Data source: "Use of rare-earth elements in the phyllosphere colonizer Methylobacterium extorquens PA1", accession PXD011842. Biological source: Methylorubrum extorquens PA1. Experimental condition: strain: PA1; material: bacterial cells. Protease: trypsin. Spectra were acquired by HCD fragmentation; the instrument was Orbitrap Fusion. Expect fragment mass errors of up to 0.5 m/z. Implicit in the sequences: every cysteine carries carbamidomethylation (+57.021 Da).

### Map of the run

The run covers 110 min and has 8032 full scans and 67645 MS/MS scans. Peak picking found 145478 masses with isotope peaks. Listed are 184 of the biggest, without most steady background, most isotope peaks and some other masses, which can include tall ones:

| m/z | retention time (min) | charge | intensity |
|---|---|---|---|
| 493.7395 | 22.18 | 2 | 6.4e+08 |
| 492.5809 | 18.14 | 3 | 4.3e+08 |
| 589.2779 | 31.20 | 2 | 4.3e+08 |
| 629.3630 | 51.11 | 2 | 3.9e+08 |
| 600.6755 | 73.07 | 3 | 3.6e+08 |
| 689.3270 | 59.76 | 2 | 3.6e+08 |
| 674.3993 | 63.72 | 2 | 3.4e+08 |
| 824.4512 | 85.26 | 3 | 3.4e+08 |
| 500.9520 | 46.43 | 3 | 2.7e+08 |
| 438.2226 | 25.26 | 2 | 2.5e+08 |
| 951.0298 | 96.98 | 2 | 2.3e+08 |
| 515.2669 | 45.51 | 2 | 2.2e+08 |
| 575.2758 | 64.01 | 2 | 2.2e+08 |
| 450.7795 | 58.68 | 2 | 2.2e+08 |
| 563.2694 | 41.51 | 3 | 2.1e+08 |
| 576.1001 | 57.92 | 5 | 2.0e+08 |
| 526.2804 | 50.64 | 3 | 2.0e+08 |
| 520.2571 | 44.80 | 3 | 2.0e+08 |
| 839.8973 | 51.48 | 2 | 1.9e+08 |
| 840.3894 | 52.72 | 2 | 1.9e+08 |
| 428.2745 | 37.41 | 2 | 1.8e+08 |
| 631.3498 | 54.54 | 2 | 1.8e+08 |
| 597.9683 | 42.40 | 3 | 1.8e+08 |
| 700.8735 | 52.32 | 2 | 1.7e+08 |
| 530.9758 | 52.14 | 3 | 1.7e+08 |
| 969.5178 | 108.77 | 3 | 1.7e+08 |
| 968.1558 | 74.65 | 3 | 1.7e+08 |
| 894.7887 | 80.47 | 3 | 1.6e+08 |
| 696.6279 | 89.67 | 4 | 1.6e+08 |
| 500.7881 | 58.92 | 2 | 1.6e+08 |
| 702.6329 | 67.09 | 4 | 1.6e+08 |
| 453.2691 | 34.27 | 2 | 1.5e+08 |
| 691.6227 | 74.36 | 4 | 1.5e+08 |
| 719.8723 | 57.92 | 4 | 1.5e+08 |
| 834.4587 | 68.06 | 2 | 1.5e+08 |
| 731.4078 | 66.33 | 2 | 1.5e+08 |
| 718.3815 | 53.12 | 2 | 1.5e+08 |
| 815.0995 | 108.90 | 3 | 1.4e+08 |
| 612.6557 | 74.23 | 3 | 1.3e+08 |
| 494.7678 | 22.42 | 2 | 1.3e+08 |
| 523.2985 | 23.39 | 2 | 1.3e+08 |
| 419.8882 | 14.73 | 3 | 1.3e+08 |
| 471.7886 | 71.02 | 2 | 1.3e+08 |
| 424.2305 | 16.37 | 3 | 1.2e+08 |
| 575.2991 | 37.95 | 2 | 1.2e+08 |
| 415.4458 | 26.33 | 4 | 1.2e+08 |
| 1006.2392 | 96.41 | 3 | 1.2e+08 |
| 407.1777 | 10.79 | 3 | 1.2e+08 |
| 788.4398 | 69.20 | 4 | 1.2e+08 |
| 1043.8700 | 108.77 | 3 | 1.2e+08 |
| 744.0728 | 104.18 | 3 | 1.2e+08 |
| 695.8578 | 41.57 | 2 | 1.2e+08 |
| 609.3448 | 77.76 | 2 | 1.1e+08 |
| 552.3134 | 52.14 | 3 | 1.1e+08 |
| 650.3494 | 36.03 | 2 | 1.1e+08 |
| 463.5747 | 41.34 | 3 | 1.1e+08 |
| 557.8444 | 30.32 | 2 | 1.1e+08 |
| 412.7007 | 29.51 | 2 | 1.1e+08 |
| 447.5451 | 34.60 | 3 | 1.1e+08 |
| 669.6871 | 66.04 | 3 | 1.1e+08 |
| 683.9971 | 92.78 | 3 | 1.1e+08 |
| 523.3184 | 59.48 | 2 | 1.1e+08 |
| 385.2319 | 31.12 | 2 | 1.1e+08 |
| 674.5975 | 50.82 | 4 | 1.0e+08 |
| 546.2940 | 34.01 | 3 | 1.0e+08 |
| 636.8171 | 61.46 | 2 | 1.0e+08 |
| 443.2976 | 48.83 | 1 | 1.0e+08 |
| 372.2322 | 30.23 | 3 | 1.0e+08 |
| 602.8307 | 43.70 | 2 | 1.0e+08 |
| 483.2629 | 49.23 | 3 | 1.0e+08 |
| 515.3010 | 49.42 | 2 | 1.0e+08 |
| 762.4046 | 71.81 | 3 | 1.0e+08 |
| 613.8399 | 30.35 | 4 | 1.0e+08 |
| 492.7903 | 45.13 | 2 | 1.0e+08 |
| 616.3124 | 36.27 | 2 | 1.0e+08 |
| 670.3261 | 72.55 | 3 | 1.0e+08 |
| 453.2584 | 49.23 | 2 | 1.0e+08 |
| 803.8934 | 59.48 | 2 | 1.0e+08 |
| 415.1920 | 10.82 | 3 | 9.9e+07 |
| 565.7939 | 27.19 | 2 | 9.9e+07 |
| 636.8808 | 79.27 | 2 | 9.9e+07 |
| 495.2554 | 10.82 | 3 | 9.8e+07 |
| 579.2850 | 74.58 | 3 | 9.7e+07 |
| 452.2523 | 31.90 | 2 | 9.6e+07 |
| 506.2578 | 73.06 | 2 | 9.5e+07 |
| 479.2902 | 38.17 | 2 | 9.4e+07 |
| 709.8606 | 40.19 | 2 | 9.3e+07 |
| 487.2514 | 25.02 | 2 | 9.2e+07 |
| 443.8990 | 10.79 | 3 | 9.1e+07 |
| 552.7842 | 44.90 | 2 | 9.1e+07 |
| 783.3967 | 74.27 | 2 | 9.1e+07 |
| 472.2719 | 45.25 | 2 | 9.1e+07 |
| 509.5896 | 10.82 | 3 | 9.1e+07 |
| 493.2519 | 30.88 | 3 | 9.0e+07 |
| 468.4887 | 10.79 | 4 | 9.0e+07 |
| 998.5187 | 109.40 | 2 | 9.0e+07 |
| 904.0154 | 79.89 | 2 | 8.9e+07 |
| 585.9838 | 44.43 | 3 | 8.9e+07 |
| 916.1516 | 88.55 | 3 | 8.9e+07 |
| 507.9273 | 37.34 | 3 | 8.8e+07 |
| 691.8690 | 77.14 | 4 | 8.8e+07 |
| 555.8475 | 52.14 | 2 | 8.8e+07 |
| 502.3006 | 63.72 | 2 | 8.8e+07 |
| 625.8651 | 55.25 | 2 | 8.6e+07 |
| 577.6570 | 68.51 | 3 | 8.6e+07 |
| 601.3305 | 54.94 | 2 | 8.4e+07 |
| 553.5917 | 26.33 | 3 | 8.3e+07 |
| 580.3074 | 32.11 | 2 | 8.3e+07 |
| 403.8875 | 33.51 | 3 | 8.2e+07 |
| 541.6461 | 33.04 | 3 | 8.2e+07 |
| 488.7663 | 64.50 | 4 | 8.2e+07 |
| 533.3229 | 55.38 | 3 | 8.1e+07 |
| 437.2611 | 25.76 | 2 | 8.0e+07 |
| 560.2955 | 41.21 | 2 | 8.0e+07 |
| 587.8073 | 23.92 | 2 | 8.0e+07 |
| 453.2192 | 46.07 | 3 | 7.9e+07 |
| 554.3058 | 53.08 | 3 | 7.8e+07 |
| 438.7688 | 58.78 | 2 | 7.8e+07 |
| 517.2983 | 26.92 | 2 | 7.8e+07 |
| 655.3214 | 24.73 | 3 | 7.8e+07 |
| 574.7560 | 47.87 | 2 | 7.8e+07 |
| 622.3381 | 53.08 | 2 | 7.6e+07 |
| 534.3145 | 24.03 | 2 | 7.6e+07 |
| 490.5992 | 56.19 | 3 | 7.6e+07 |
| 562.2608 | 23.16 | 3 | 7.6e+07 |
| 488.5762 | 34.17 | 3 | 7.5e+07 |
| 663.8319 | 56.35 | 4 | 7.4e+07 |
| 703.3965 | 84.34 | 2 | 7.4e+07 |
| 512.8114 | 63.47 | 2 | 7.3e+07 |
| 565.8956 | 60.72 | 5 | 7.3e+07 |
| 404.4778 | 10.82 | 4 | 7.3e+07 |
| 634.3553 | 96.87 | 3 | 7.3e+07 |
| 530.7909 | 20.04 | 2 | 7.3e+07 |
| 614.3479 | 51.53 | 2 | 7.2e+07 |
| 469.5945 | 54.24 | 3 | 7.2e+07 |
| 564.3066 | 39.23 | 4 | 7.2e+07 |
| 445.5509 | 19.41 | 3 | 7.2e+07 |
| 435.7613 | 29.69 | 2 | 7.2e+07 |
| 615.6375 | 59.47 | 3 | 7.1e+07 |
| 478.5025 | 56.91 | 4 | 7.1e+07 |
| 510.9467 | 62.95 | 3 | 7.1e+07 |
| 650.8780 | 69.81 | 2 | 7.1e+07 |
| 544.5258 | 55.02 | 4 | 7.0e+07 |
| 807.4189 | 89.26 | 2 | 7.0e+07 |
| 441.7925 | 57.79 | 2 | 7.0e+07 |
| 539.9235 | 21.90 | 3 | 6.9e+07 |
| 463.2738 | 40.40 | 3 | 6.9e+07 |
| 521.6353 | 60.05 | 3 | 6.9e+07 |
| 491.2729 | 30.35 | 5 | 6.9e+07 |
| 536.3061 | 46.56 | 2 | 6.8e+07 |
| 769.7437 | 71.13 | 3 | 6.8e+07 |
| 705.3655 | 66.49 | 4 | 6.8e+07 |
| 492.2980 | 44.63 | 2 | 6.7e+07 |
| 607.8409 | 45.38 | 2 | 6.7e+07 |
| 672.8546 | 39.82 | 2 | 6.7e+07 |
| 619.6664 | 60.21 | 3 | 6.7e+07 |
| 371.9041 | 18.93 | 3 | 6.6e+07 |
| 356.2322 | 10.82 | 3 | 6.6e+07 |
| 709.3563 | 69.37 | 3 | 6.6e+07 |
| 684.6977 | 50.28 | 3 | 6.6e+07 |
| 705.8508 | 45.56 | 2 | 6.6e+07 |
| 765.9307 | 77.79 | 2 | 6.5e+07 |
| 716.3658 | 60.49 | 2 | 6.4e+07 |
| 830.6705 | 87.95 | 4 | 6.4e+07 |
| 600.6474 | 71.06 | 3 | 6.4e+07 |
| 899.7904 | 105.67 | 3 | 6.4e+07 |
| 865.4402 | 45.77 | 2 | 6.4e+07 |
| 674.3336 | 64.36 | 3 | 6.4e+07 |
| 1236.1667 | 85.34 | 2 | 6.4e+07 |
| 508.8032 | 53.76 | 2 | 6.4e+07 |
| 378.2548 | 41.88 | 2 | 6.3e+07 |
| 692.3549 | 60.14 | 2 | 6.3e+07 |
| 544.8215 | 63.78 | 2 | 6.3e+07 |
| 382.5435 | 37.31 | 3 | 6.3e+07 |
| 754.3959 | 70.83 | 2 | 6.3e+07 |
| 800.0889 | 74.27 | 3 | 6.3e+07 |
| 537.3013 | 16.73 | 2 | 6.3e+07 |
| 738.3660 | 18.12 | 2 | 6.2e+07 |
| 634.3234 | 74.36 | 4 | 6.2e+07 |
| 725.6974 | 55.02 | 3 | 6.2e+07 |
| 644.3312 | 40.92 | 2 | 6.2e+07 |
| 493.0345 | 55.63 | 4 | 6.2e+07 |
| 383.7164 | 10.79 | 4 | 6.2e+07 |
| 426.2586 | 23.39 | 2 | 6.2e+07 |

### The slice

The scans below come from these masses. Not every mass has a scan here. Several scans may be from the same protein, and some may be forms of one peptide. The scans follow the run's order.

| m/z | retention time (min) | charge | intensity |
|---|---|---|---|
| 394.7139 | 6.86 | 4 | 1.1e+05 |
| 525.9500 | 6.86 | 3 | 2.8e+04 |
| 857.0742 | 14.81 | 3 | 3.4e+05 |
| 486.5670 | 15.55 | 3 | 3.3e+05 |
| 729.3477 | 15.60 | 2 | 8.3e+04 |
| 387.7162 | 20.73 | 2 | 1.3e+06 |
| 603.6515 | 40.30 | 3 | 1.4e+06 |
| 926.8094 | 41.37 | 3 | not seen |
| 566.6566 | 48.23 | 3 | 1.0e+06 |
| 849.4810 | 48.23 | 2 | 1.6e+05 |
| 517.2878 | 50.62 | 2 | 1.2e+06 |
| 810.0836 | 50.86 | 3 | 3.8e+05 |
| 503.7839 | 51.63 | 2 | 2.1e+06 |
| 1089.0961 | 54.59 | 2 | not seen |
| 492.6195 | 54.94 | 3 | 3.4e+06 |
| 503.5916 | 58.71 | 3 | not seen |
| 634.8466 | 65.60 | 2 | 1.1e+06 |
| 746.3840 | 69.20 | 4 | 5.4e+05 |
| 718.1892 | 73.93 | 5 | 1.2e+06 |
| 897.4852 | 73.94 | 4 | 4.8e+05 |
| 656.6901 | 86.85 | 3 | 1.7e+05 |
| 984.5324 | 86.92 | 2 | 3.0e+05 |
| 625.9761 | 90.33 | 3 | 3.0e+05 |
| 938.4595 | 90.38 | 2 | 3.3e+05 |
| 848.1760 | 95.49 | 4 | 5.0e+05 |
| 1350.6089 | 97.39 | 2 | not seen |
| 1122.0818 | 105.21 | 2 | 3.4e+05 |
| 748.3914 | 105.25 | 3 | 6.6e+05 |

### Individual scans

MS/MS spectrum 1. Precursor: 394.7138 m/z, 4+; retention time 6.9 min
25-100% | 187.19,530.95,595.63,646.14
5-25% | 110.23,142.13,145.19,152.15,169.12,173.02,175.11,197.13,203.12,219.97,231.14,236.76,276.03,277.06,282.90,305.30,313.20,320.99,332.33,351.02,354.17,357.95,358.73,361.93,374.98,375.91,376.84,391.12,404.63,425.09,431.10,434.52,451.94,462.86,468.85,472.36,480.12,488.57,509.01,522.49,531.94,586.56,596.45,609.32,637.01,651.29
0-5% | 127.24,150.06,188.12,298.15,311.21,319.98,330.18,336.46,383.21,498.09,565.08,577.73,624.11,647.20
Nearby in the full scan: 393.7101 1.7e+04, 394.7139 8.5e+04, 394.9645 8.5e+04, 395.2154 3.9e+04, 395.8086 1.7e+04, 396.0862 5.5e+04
Best match: ATLTETGHRHPVTR - near certain
From: Glutamine amidotransferase domain-containing protein (KEC54_08455, A0AAX3WL76, Methylorubrum extorquens)
Labelled peaks: y1 175.11 | y2 276.03 | y4 472.36 | y4^2 236.76 | y5 609.32 | y8^2 480.12 | y9^2 530.95 | y10^2 595.63 | y11^2 646.14 | y11^3 431.10 | y12^3 468.85 | b2 173.02 | b12^2 651.29 | y11-H2O^2 637.01

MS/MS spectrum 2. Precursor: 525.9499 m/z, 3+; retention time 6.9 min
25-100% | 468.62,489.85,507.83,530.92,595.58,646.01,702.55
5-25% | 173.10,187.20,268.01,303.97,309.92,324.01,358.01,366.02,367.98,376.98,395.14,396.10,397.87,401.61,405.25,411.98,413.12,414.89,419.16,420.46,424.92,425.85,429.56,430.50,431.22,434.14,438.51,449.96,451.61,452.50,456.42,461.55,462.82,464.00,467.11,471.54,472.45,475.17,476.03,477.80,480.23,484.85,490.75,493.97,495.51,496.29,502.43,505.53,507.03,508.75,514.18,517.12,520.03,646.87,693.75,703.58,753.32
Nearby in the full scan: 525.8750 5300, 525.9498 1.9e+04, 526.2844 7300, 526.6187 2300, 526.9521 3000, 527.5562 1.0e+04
The same neutral mass as scan 1, in a different charge state and at about the same time. The peaks in common include that scan's b2, y4, y8^2, y9^2, y10^2, y11^2 and y12^3.
Best match: ATLTETGHRHPVTR - near certain
From: Glutamine amidotransferase domain-containing protein (KEC54_08455, A0AAX3WL76, Methylorubrum extorquens)
Labelled peaks: y4 472.45 | y8^2 480.23 | y9^2 530.92 | y10^2 595.58 | y11^2 646.01 | y12^2 702.55 | y12^3 468.62 | y13^3 502.43 | b2 173.10

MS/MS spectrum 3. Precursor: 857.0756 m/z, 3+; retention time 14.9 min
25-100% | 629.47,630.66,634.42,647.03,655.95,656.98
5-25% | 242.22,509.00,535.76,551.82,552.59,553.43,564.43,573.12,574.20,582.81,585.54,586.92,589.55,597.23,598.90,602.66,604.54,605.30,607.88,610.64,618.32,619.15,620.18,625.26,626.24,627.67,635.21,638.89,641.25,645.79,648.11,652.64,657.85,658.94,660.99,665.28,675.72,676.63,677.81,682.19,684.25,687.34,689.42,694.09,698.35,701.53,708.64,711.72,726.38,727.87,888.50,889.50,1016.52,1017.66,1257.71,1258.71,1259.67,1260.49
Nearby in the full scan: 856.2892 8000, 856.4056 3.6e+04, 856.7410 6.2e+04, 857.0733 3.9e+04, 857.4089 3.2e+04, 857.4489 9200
Best match: unassigned

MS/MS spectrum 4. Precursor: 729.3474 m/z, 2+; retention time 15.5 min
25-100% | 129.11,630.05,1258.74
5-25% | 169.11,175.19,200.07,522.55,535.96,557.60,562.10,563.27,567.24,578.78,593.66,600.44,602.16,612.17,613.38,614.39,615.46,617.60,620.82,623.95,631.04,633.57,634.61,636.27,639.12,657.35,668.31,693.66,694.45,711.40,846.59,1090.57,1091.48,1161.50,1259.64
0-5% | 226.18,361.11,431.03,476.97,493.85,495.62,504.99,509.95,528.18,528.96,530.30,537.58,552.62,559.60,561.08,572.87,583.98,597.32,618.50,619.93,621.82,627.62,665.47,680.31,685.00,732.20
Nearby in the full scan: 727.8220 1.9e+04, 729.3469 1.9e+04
Best match: AKPADEDEQAIDR - near certain
From: Uncharacterized protein (KEC54_23535, A0A1P8QP89, Methylorubrum extorquens)
Labelled peaks: y1 175.19 | y5 602.16 | y9 1090.57 | y10 1161.50 | y11 1258.74 | y11^2 630.05 | b2 200.07 | b6 612.17 | y9 13C 1091.48 | y11 13C 1259.64

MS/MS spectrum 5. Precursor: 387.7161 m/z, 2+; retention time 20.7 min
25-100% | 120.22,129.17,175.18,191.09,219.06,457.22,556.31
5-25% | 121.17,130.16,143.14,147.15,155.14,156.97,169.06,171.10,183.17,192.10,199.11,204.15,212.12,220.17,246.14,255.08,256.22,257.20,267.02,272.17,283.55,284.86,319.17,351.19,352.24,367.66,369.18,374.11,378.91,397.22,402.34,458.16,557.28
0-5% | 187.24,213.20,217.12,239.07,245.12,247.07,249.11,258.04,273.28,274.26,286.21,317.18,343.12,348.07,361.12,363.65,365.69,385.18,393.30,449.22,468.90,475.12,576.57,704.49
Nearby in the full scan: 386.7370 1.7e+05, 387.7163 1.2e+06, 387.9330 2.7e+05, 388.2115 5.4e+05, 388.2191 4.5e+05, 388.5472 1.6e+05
Best match: AFVANPR - very likely
From: ABC transporter ATP-binding protein (KEC54_01415, A0AAX3WFJ8, Methylorubrum extorquens)
Labelled peaks: y1 175.18 | y2 272.17 | y4 457.22 | y5 556.31 | b2 219.06 | y2-NH3 255.08 | y3-NH3 369.18 | a2 191.09 | Imm-F 120.22 | y4 13C 458.16 | y5 13C 557.28

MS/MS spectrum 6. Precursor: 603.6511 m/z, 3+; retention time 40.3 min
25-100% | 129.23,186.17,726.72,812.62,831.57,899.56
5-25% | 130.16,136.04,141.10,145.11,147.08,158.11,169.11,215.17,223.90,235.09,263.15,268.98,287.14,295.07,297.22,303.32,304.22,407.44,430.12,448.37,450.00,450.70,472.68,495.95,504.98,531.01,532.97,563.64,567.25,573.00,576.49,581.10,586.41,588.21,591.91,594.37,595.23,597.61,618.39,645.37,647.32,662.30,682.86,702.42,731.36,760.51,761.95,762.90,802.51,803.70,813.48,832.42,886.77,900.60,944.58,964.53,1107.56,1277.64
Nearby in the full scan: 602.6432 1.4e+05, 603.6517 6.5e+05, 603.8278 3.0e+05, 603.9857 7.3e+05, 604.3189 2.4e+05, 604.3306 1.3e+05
Best match: unassigned

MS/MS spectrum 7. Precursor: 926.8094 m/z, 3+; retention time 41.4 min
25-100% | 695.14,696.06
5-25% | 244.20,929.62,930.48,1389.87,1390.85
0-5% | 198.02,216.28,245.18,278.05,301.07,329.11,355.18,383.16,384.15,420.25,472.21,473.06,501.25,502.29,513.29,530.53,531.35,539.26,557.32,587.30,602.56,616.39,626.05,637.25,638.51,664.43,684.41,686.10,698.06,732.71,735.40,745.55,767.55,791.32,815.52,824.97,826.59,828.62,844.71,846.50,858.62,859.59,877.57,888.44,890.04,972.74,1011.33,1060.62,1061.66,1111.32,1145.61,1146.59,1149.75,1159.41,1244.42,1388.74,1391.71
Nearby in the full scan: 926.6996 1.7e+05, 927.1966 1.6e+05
Best match: not identified

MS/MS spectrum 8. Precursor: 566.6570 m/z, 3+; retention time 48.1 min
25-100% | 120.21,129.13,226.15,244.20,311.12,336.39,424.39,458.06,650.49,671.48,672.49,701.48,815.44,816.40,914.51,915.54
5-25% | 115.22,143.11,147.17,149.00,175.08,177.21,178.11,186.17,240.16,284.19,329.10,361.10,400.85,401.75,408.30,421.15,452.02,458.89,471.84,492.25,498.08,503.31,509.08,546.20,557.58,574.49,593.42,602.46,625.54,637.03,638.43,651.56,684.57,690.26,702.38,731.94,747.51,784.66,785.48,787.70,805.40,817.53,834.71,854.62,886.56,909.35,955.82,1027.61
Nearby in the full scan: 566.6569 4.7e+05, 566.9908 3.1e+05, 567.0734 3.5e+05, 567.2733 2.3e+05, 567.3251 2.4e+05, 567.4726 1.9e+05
Best match: ARDTASVNVLPAAAITK - near certain
From: Dihydroorotase (BK022_24310, A0A1S1P0F7, Methylorubrum extorquens)
Labelled peaks: y1 147.17 | y5 503.31 | y6 574.49 | y7 671.48 | y7^2 336.39 | y8 784.66 | b6 602.46 | b7 701.48 | b8 815.44 | b8^2 408.30 | b9 914.51 | b9^2 458.06 | b10 1027.61 | y1-H2O 129.13 | y7 13C 672.49 | b7 13C 702.38 | b8 13C 816.40

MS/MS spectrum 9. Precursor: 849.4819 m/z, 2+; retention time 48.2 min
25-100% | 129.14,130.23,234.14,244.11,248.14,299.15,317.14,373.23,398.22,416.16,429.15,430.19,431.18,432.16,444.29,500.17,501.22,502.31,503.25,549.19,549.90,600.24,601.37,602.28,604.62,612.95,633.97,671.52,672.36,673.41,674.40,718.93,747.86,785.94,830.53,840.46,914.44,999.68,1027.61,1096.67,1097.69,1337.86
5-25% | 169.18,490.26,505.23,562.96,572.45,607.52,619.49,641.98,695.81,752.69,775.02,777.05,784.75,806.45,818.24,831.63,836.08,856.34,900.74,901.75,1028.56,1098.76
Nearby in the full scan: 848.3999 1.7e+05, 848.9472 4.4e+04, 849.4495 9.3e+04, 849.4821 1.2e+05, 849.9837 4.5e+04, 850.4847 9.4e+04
Same neutral mass as scan 8, at another charge and at about the same time. Recurring here: scan 8's b9, b10 and y7.
Best match: ARDTASVNVLPAAAITK - near certain
From: Dihydroorotase (BK022_24310, A0A1S1P0F7, Methylorubrum extorquens)
Labelled peaks: y2 248.14 | y7 671.52 | y11 1096.67 | y11^2 549.19 | b4 444.29 | b9 914.44 | b10 1027.61 | b11^2 562.96 | b13^2 633.97 | b14 1337.86 | y1-H2O 129.14 | precursor-H2O^2 840.46 | y7 13C 672.36 | b10 13C 1028.56

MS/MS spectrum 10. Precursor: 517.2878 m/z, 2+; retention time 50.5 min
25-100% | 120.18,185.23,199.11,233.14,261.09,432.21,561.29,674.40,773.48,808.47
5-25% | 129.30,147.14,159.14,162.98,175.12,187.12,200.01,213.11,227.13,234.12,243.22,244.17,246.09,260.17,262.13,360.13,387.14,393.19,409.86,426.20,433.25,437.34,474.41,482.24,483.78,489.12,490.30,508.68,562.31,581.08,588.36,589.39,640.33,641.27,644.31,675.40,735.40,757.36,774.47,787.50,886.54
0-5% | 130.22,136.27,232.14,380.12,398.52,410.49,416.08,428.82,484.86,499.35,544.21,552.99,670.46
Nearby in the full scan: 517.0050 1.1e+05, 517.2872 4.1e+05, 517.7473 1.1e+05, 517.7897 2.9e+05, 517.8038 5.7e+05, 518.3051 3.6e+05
Best match: FLVIEGEAR - near certain
From: Putative NAD(P)H nitroreductase (TK0001_3556, A0A2N9AS25, Methylorubrum extorquens)
Labelled peaks: y1 175.12 | y2 246.09 | y4 432.21 | y5 561.29 | y6 674.40 | y7 773.48 | y7^2 387.14 | y8 886.54 | b2 261.09 | b3 360.13 | y5-NH3 544.21 | b2-H2O 243.22 | b6-H2O 641.27 | a2 233.14 | y4 13C 433.25 | y5 13C 562.31 | y6 13C 675.40 | y7 13C 774.47

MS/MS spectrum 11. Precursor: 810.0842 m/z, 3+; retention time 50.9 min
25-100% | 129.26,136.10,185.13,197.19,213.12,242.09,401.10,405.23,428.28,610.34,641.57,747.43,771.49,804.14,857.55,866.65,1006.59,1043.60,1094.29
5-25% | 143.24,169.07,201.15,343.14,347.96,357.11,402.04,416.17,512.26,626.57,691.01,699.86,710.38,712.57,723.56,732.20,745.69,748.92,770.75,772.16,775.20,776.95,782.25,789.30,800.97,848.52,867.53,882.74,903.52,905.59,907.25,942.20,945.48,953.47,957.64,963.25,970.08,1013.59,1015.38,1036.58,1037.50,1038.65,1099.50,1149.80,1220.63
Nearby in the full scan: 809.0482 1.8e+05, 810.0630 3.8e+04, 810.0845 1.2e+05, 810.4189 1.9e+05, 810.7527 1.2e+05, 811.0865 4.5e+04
Best match: AAVTGDTVGDPYKDTAGPAVNPAIK - near certain
From: K(+)-insensitive pyrophosphate-energized proton pump (hppA, A0AAX3WB04, Methylorubrum extorquens)
Labelled peaks: y4 428.28 | y7 712.57 | y8^2 405.23 | y9 866.65 | y15^2 771.49 | y17^2 857.55 | y18^2 907.25 | y19^2 957.64 | y20^2 1015.38 | y21^2 1043.60 | y22^2 1094.29 | b2 143.24 | b3 242.09 | b4 343.14 | b16^2 782.25 | y13^2 or y6 641.57 | y9-H2O or y17-H2O^2 848.52 | precursor-H2O^3 804.14 | Imm-Y 136.10 | y9 13C 867.53

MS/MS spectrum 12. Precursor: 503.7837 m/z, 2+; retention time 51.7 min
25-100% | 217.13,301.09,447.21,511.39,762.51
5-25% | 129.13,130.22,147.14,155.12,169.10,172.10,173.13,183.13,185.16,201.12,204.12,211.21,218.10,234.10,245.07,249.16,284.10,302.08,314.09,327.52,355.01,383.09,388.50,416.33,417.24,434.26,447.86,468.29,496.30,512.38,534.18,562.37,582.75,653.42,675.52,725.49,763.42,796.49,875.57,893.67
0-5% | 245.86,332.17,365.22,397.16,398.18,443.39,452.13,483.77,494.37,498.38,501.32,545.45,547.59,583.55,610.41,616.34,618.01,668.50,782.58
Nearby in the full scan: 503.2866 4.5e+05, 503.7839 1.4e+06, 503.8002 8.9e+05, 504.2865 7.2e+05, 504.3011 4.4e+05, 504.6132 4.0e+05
Best match: MLSIQSLSK - near certain
From: ABC transporter ATP-binding protein (KEC54_01415, A0AAX3WFJ8, Methylorubrum extorquens)
Labelled peaks: y1 147.14 | y2 234.10 | y4 434.26 | y5 562.37 | y6 675.52 | y7 762.51 | y8 875.57 | b2 245.07 | b3 332.17 | y1-H2O 129.13 | y4-H2O 416.33 | a2 217.13 | y7 13C 763.42

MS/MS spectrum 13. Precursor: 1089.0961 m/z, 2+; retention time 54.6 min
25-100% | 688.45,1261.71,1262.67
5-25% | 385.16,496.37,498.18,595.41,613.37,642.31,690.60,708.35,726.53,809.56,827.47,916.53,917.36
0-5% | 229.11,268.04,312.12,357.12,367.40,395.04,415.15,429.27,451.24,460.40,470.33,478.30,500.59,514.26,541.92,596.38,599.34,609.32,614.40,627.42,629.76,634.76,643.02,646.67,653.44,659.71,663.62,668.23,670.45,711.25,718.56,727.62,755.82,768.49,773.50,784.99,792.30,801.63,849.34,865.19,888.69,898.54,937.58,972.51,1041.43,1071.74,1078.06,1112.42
Best match: none found

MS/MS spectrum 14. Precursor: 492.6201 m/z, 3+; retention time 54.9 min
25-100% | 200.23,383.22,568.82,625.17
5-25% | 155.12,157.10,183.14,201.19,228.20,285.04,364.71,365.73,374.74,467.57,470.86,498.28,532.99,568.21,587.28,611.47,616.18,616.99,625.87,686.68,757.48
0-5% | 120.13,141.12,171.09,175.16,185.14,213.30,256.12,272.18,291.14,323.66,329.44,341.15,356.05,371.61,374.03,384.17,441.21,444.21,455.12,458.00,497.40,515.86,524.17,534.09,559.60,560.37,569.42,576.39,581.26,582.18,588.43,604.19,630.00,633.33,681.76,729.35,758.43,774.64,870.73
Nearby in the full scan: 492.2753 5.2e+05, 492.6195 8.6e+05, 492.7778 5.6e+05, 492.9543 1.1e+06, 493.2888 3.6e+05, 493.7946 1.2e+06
Best match: NILAALDHSLRPR - near certain
From: ABC transporter ATP-binding protein (KEC54_01415, A0AAX3WFJ8, Methylorubrum extorquens)
Labelled peaks: y1 175.16 | y2 272.18 | y6^2 383.22 | y8^2 497.40 | y9^2 532.99 | y10^2 568.82 | y11^2 625.17 | b2 228.20 | b3 341.15 | y1-H2O 157.10 | a2 200.23 | y11-H2O^2 or y11-NH3^2 616.18

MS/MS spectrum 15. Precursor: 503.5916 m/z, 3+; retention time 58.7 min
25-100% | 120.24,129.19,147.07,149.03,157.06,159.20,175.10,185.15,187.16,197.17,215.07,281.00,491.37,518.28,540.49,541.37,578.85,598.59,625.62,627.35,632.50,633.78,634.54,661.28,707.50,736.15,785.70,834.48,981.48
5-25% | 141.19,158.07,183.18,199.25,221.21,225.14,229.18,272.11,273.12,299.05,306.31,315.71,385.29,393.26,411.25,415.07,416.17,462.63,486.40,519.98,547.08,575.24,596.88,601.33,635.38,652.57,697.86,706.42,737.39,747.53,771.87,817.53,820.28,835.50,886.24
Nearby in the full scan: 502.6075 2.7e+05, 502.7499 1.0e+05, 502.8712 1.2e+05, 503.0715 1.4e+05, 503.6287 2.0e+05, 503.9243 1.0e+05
Best match: ELADVFSDTDRLK - near certain
From: Glutamine amidotransferase domain-containing protein (KEC54_08455, A0AAX3WL76, Methylorubrum extorquens)
Labelled peaks: y1 147.07 | y3 416.17 | y5 632.50 | y6 747.53 | y7 834.48 | y8 981.48 | y8^2 491.37 | y10^2 598.59 | y11^2 633.78 | b11^2 625.62 | y1-H2O 129.19 | b2-H2O 225.14 | b4-H2O 411.25 | a2 215.07 | Imm-F 120.24 | y7 13C 835.50

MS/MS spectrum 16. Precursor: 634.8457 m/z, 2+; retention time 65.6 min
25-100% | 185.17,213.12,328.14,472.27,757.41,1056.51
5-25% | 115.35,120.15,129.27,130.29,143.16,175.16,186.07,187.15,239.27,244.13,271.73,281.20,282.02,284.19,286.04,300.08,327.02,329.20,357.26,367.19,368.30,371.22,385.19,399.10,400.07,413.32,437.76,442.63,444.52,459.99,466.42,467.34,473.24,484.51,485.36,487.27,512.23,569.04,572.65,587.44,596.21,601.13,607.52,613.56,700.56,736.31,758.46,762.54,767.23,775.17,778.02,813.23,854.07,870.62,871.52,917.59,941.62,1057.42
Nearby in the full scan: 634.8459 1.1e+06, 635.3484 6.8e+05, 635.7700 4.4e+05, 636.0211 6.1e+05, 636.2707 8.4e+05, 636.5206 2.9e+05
Best match: VLDALGLDPAER - near certain
From: Putative NAD(P)H nitroreductase (TK0001_3556, A0A2N9AS25, Methylorubrum extorquens)
Labelled peaks: y1 175.16 | y4 472.27 | y5 587.44 | y6 700.56 | y7 757.41 | y8 870.62 | y9 941.62 | y10 1056.51 | b2 213.12 | b3 328.14 | b4 399.10 | b5 512.23 | y3-H2O 357.26 | a2 185.17 | a3 300.08 | a4 371.22 | y4 13C 473.24 | y7 13C 758.46 | y8 13C 871.52 | y10 13C 1057.42

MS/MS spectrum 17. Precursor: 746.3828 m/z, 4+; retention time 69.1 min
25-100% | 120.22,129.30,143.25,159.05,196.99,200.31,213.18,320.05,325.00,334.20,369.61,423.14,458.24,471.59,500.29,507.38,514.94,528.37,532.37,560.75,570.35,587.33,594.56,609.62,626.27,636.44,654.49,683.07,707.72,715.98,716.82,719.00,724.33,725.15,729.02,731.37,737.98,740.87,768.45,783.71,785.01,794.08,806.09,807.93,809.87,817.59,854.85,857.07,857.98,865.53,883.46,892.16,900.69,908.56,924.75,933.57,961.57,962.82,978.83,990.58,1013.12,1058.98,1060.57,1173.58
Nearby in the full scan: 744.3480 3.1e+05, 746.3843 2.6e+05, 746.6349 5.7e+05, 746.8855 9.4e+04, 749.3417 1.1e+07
Best match: AKEAGLPVTCGVSVNNLVLNEGDIGHYR - near certain
From: Dihydroorotase (BK022_24310, A0A1S1P0F7, Methylorubrum extorquens)
Labelled peaks: y4 532.37 | y7 817.59 | y9 1060.57 | y10 1173.58 | y15^2 857.07 | y16^2 900.69 | y18^2 978.83 | y19^2 1058.98 | b6 570.35 | b7^2 334.20

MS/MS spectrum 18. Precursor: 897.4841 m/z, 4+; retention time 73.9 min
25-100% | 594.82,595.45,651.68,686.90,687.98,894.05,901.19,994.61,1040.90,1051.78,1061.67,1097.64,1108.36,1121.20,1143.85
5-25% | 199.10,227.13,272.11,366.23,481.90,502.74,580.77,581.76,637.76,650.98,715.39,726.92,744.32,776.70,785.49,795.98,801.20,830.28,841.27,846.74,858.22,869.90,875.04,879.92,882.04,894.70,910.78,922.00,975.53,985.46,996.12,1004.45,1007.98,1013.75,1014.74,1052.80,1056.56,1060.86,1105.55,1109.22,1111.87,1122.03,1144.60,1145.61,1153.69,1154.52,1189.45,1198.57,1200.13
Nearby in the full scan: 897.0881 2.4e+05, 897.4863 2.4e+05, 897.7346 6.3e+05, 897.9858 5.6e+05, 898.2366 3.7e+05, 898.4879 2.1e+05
Best match: LIAGLDRPSAGHIALDGEPITGPHPGVGLVFQEPR - very likely
From: ABC transporter ATP-binding protein (KEC54_01415, A0AAX3WFJ8, Methylorubrum extorquens)
Labelled peaks: y2 272.11 | y11 1198.57 | y15^2 795.98 | y17^2 901.19 | y21^2 1108.36 | y22^2 1143.85 | y23^2 1200.13 | y32^3 1097.64 | y33^3 1121.20 | b2 227.13 | b10 994.61 | b12^2 594.82 | b13^2 651.68 | b14^2 686.90 | b16^2 801.20 | b18^2 894.05 | a2 199.10 | y20^2 or b11 1051.78

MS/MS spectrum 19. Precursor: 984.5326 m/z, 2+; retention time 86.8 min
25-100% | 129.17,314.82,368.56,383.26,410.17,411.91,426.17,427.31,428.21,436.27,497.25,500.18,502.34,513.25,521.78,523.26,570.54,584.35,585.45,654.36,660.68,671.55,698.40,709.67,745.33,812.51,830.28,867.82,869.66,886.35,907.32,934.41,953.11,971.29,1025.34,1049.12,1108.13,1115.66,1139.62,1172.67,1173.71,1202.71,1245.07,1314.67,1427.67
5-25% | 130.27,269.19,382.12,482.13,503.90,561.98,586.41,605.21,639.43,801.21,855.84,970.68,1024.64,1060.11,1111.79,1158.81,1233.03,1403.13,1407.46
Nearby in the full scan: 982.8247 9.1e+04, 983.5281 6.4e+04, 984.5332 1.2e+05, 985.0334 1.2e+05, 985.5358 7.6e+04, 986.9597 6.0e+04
Best match: EGGALLIAAGPEFAGPASLAR - very likely
From: Glutamine amidotransferase domain-containing protein (KEC54_08455, A0AAX3WL76, Methylorubrum extorquens)
Labelled peaks: y7 671.55 | y11 1115.66 | y12 1172.67 | y14 1314.67 | y15 1427.67 | b5 428.21 | b7 654.36 | b5-H2O 410.17 | b6-H2O 523.26 | a6 513.25 | y12 13C 1173.71

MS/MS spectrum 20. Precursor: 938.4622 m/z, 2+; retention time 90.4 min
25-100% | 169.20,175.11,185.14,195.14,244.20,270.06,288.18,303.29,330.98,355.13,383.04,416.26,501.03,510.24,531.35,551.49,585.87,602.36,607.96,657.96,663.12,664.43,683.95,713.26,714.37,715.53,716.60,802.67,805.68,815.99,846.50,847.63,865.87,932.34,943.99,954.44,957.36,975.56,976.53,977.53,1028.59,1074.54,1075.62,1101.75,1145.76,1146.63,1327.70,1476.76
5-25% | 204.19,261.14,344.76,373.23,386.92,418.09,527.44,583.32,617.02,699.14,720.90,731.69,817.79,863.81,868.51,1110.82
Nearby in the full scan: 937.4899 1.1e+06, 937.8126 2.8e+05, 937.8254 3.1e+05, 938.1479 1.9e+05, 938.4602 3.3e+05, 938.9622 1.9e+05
Best match: ETGISNEAVEMLADLQR - near certain
From: Uncharacterized protein (KEC54_23535, A0A1P8QP89, Methylorubrum extorquens)
Labelled peaks: y1 175.11 | y2 303.29 | y3 416.26 | y4 531.35 | y6 715.53 | y7 846.50 | y8 975.56 | y9 1074.54 | y10 1145.76 | b3 288.18 | b13-H2O 1327.70 | a4 373.23 | y5 or b6 602.36 | y7 13C 847.63 | y9 13C 1075.62

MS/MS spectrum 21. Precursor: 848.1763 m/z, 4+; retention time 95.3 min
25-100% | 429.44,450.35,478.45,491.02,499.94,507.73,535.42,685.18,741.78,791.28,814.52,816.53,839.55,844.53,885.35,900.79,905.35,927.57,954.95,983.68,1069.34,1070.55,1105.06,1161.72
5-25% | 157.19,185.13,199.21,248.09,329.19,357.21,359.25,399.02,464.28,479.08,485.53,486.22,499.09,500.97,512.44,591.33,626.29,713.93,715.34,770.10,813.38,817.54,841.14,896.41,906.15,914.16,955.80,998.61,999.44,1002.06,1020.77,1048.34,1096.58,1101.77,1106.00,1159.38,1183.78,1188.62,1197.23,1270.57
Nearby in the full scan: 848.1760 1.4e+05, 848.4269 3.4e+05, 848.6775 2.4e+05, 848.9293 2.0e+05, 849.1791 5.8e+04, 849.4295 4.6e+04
Best match: EDDRQAVIAALNEGVIDVIVSDHNPQDVETK - near certain
From: Dihydroorotase (BK022_24310, A0A1S1P0F7, Methylorubrum extorquens)
Labelled peaks: y2 248.09 | y5 591.33 | y7 816.53 | y12^2 685.18 | y16^2 905.35 | b6 715.34 | b7 814.52 | b8 927.57 | b8^2 464.28 | b9 998.61 | b9^2 499.94 | b10^2 535.42 | y3-H2O 359.25 | b5-H2O 626.29 | y13^2 or b14^2 741.78 | y14^2 or b15^2 791.28 | y17^2 or b18^2 954.95

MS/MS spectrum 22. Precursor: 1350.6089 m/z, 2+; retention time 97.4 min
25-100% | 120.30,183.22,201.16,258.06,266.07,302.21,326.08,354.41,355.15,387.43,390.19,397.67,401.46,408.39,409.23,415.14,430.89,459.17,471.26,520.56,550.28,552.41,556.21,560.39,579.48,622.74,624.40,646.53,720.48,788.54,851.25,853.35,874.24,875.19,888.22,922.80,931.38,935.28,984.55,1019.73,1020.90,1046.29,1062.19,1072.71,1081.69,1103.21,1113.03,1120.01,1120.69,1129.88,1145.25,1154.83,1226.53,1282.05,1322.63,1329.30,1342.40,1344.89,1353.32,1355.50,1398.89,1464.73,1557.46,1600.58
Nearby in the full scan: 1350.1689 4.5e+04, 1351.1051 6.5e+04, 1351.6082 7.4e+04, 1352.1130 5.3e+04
Best match: no reliable match

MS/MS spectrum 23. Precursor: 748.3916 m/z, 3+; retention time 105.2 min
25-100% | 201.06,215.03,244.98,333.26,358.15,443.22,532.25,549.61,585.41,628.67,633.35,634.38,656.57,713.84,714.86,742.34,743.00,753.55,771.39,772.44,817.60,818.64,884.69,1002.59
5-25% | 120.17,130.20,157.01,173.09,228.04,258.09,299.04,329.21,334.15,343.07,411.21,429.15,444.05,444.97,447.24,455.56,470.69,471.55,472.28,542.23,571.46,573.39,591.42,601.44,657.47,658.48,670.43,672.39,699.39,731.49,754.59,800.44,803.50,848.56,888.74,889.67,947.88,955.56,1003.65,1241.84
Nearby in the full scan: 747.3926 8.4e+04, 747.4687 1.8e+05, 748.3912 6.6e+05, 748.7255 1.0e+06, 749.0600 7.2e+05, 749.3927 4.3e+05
Best match: LTEQEAVIEDLNAAITAQWK - near certain
From: Protein SlyX homolog (slyX, B7KT65, Methylorubrum extorquens)
Labelled peaks: y2 333.26 | y4 532.25 | y5 633.35 | y7 817.60 | y8 888.74 | y9 1002.59 | b2 215.03 | b4 472.28 | b5 601.44 | b6 672.39 | b7 771.39 | b8 884.69 | b11 1241.84 | b13^2 713.84 | y1-NH3 130.20 | y3-H2O 443.22 | y7-NH3 800.44 | precursor-H2O^3 742.34 | y5 13C 634.38 | y7 13C 818.64 | y9 13C 1003.65

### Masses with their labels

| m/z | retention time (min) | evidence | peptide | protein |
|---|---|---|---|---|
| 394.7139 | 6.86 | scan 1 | ATLTETGHRHPVTR | Glutamine amidotransferase domain-containing protein (A0AAX3WL76) |
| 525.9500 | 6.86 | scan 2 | ATLTETGHRHPVTR | Glutamine amidotransferase domain-containing protein (A0AAX3WL76) |
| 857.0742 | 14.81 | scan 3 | unknown | - |
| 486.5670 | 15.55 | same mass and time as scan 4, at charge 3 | AKPADEDEQAIDR | Uncharacterized protein (A0A1P8QP89) |
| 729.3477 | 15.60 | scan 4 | AKPADEDEQAIDR | Uncharacterized protein (A0A1P8QP89) |
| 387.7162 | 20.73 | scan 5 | AFVANPR | ABC transporter ATP-binding protein (A0AAX3WFJ8) |
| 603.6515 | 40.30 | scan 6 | unknown | - |
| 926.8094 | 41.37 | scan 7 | unknown | - |
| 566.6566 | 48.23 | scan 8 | ARDTASVNVLPAAAITK | Dihydroorotase (A0A1S1P0F7) |
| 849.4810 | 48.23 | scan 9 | ARDTASVNVLPAAAITK | Dihydroorotase (A0A1S1P0F7) |
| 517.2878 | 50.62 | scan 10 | FLVIEGEAR | Putative NAD(P)H nitroreductase (A0A2N9AS25) |
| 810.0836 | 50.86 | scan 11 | AAVTGDTVGDPYKDTAGPAVNPAIK | hppA |
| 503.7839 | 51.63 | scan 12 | MLSIQSLSK | ABC transporter ATP-binding protein (A0AAX3WFJ8) |
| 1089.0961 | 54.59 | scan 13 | unknown | - |
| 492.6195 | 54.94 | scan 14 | NILAALDHSLRPR | ABC transporter ATP-binding protein (A0AAX3WFJ8) |
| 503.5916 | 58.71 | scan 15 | ELADVFSDTDRLK | Glutamine amidotransferase domain-containing protein (A0AAX3WL76) |
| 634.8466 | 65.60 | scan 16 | VLDALGLDPAER | Putative NAD(P)H nitroreductase (A0A2N9AS25) |
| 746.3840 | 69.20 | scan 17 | AKEAGLPVTCGVSVNNLVLNEGDIGHYR | Dihydroorotase (A0A1S1P0F7) |
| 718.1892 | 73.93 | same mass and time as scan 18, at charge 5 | LIAGLDRPSAGHIALDGEPITGPHPGVGLVFQEPR | ABC transporter ATP-binding protein (A0AAX3WFJ8) |
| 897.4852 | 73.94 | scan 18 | LIAGLDRPSAGHIALDGEPITGPHPGVGLVFQEPR | ABC transporter ATP-binding protein (A0AAX3WFJ8) |
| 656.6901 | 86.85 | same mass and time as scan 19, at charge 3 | EGGALLIAAGPEFAGPASLAR | Glutamine amidotransferase domain-containing protein (A0AAX3WL76) |
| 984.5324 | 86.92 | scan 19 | EGGALLIAAGPEFAGPASLAR | Glutamine amidotransferase domain-containing protein (A0AAX3WL76) |
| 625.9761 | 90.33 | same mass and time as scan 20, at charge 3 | ETGISNEAVEMLADLQR | Uncharacterized protein (A0A1P8QP89) |
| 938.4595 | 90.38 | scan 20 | ETGISNEAVEMLADLQR | Uncharacterized protein (A0A1P8QP89) |
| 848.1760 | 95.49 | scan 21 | EDDRQAVIAALNEGVIDVIVSDHNPQDVETK | Dihydroorotase (A0A1S1P0F7) |
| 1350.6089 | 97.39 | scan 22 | unknown | - |
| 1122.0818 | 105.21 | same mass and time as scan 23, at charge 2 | LTEQEAVIEDLNAAITAQWK | slyX |
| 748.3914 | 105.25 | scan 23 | LTEQEAVIEDLNAAITAQWK | slyX |

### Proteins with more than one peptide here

- Scans 1, 2, 15 and 19: 3 peptides of Glutamine amidotransferase domain-containing protein (KEC54_08455, A0AAX3WL76, Methylorubrum extorquens). These scans cover residues 372-392, 414-427 and 599-611 of its 696 residues.
- Scans 4 and 20: 2 peptides of Uncharacterized protein (KEC54_23535, A0A1P8QP89, Methylorubrum extorquens). These scans cover residues 2-14 and 108-124 of its 129 residues.
- Scans 5, 12, 14 and 18: 4 peptides of ABC transporter ATP-binding protein (KEC54_01415, A0AAX3WFJ8, Methylorubrum extorquens). These scans cover residues 1-9, 47-81, 141-147 and 233-245 of its 259 residues.
- Scans 8, 9, 17 and 21: 3 peptides of Dihydroorotase (BK022_24310, A0A1S1P0F7, Methylorubrum extorquens). These scans cover residues 116-132, 249-276 and 288-318 of its 434 residues.
- Scans 10 and 16: 2 peptides of Putative NAD(P)H nitroreductase (TK0001_3556, A0A2N9AS25, Methylorubrum extorquens). These scans cover residues 58-66 and 155-166 of its 195 residues.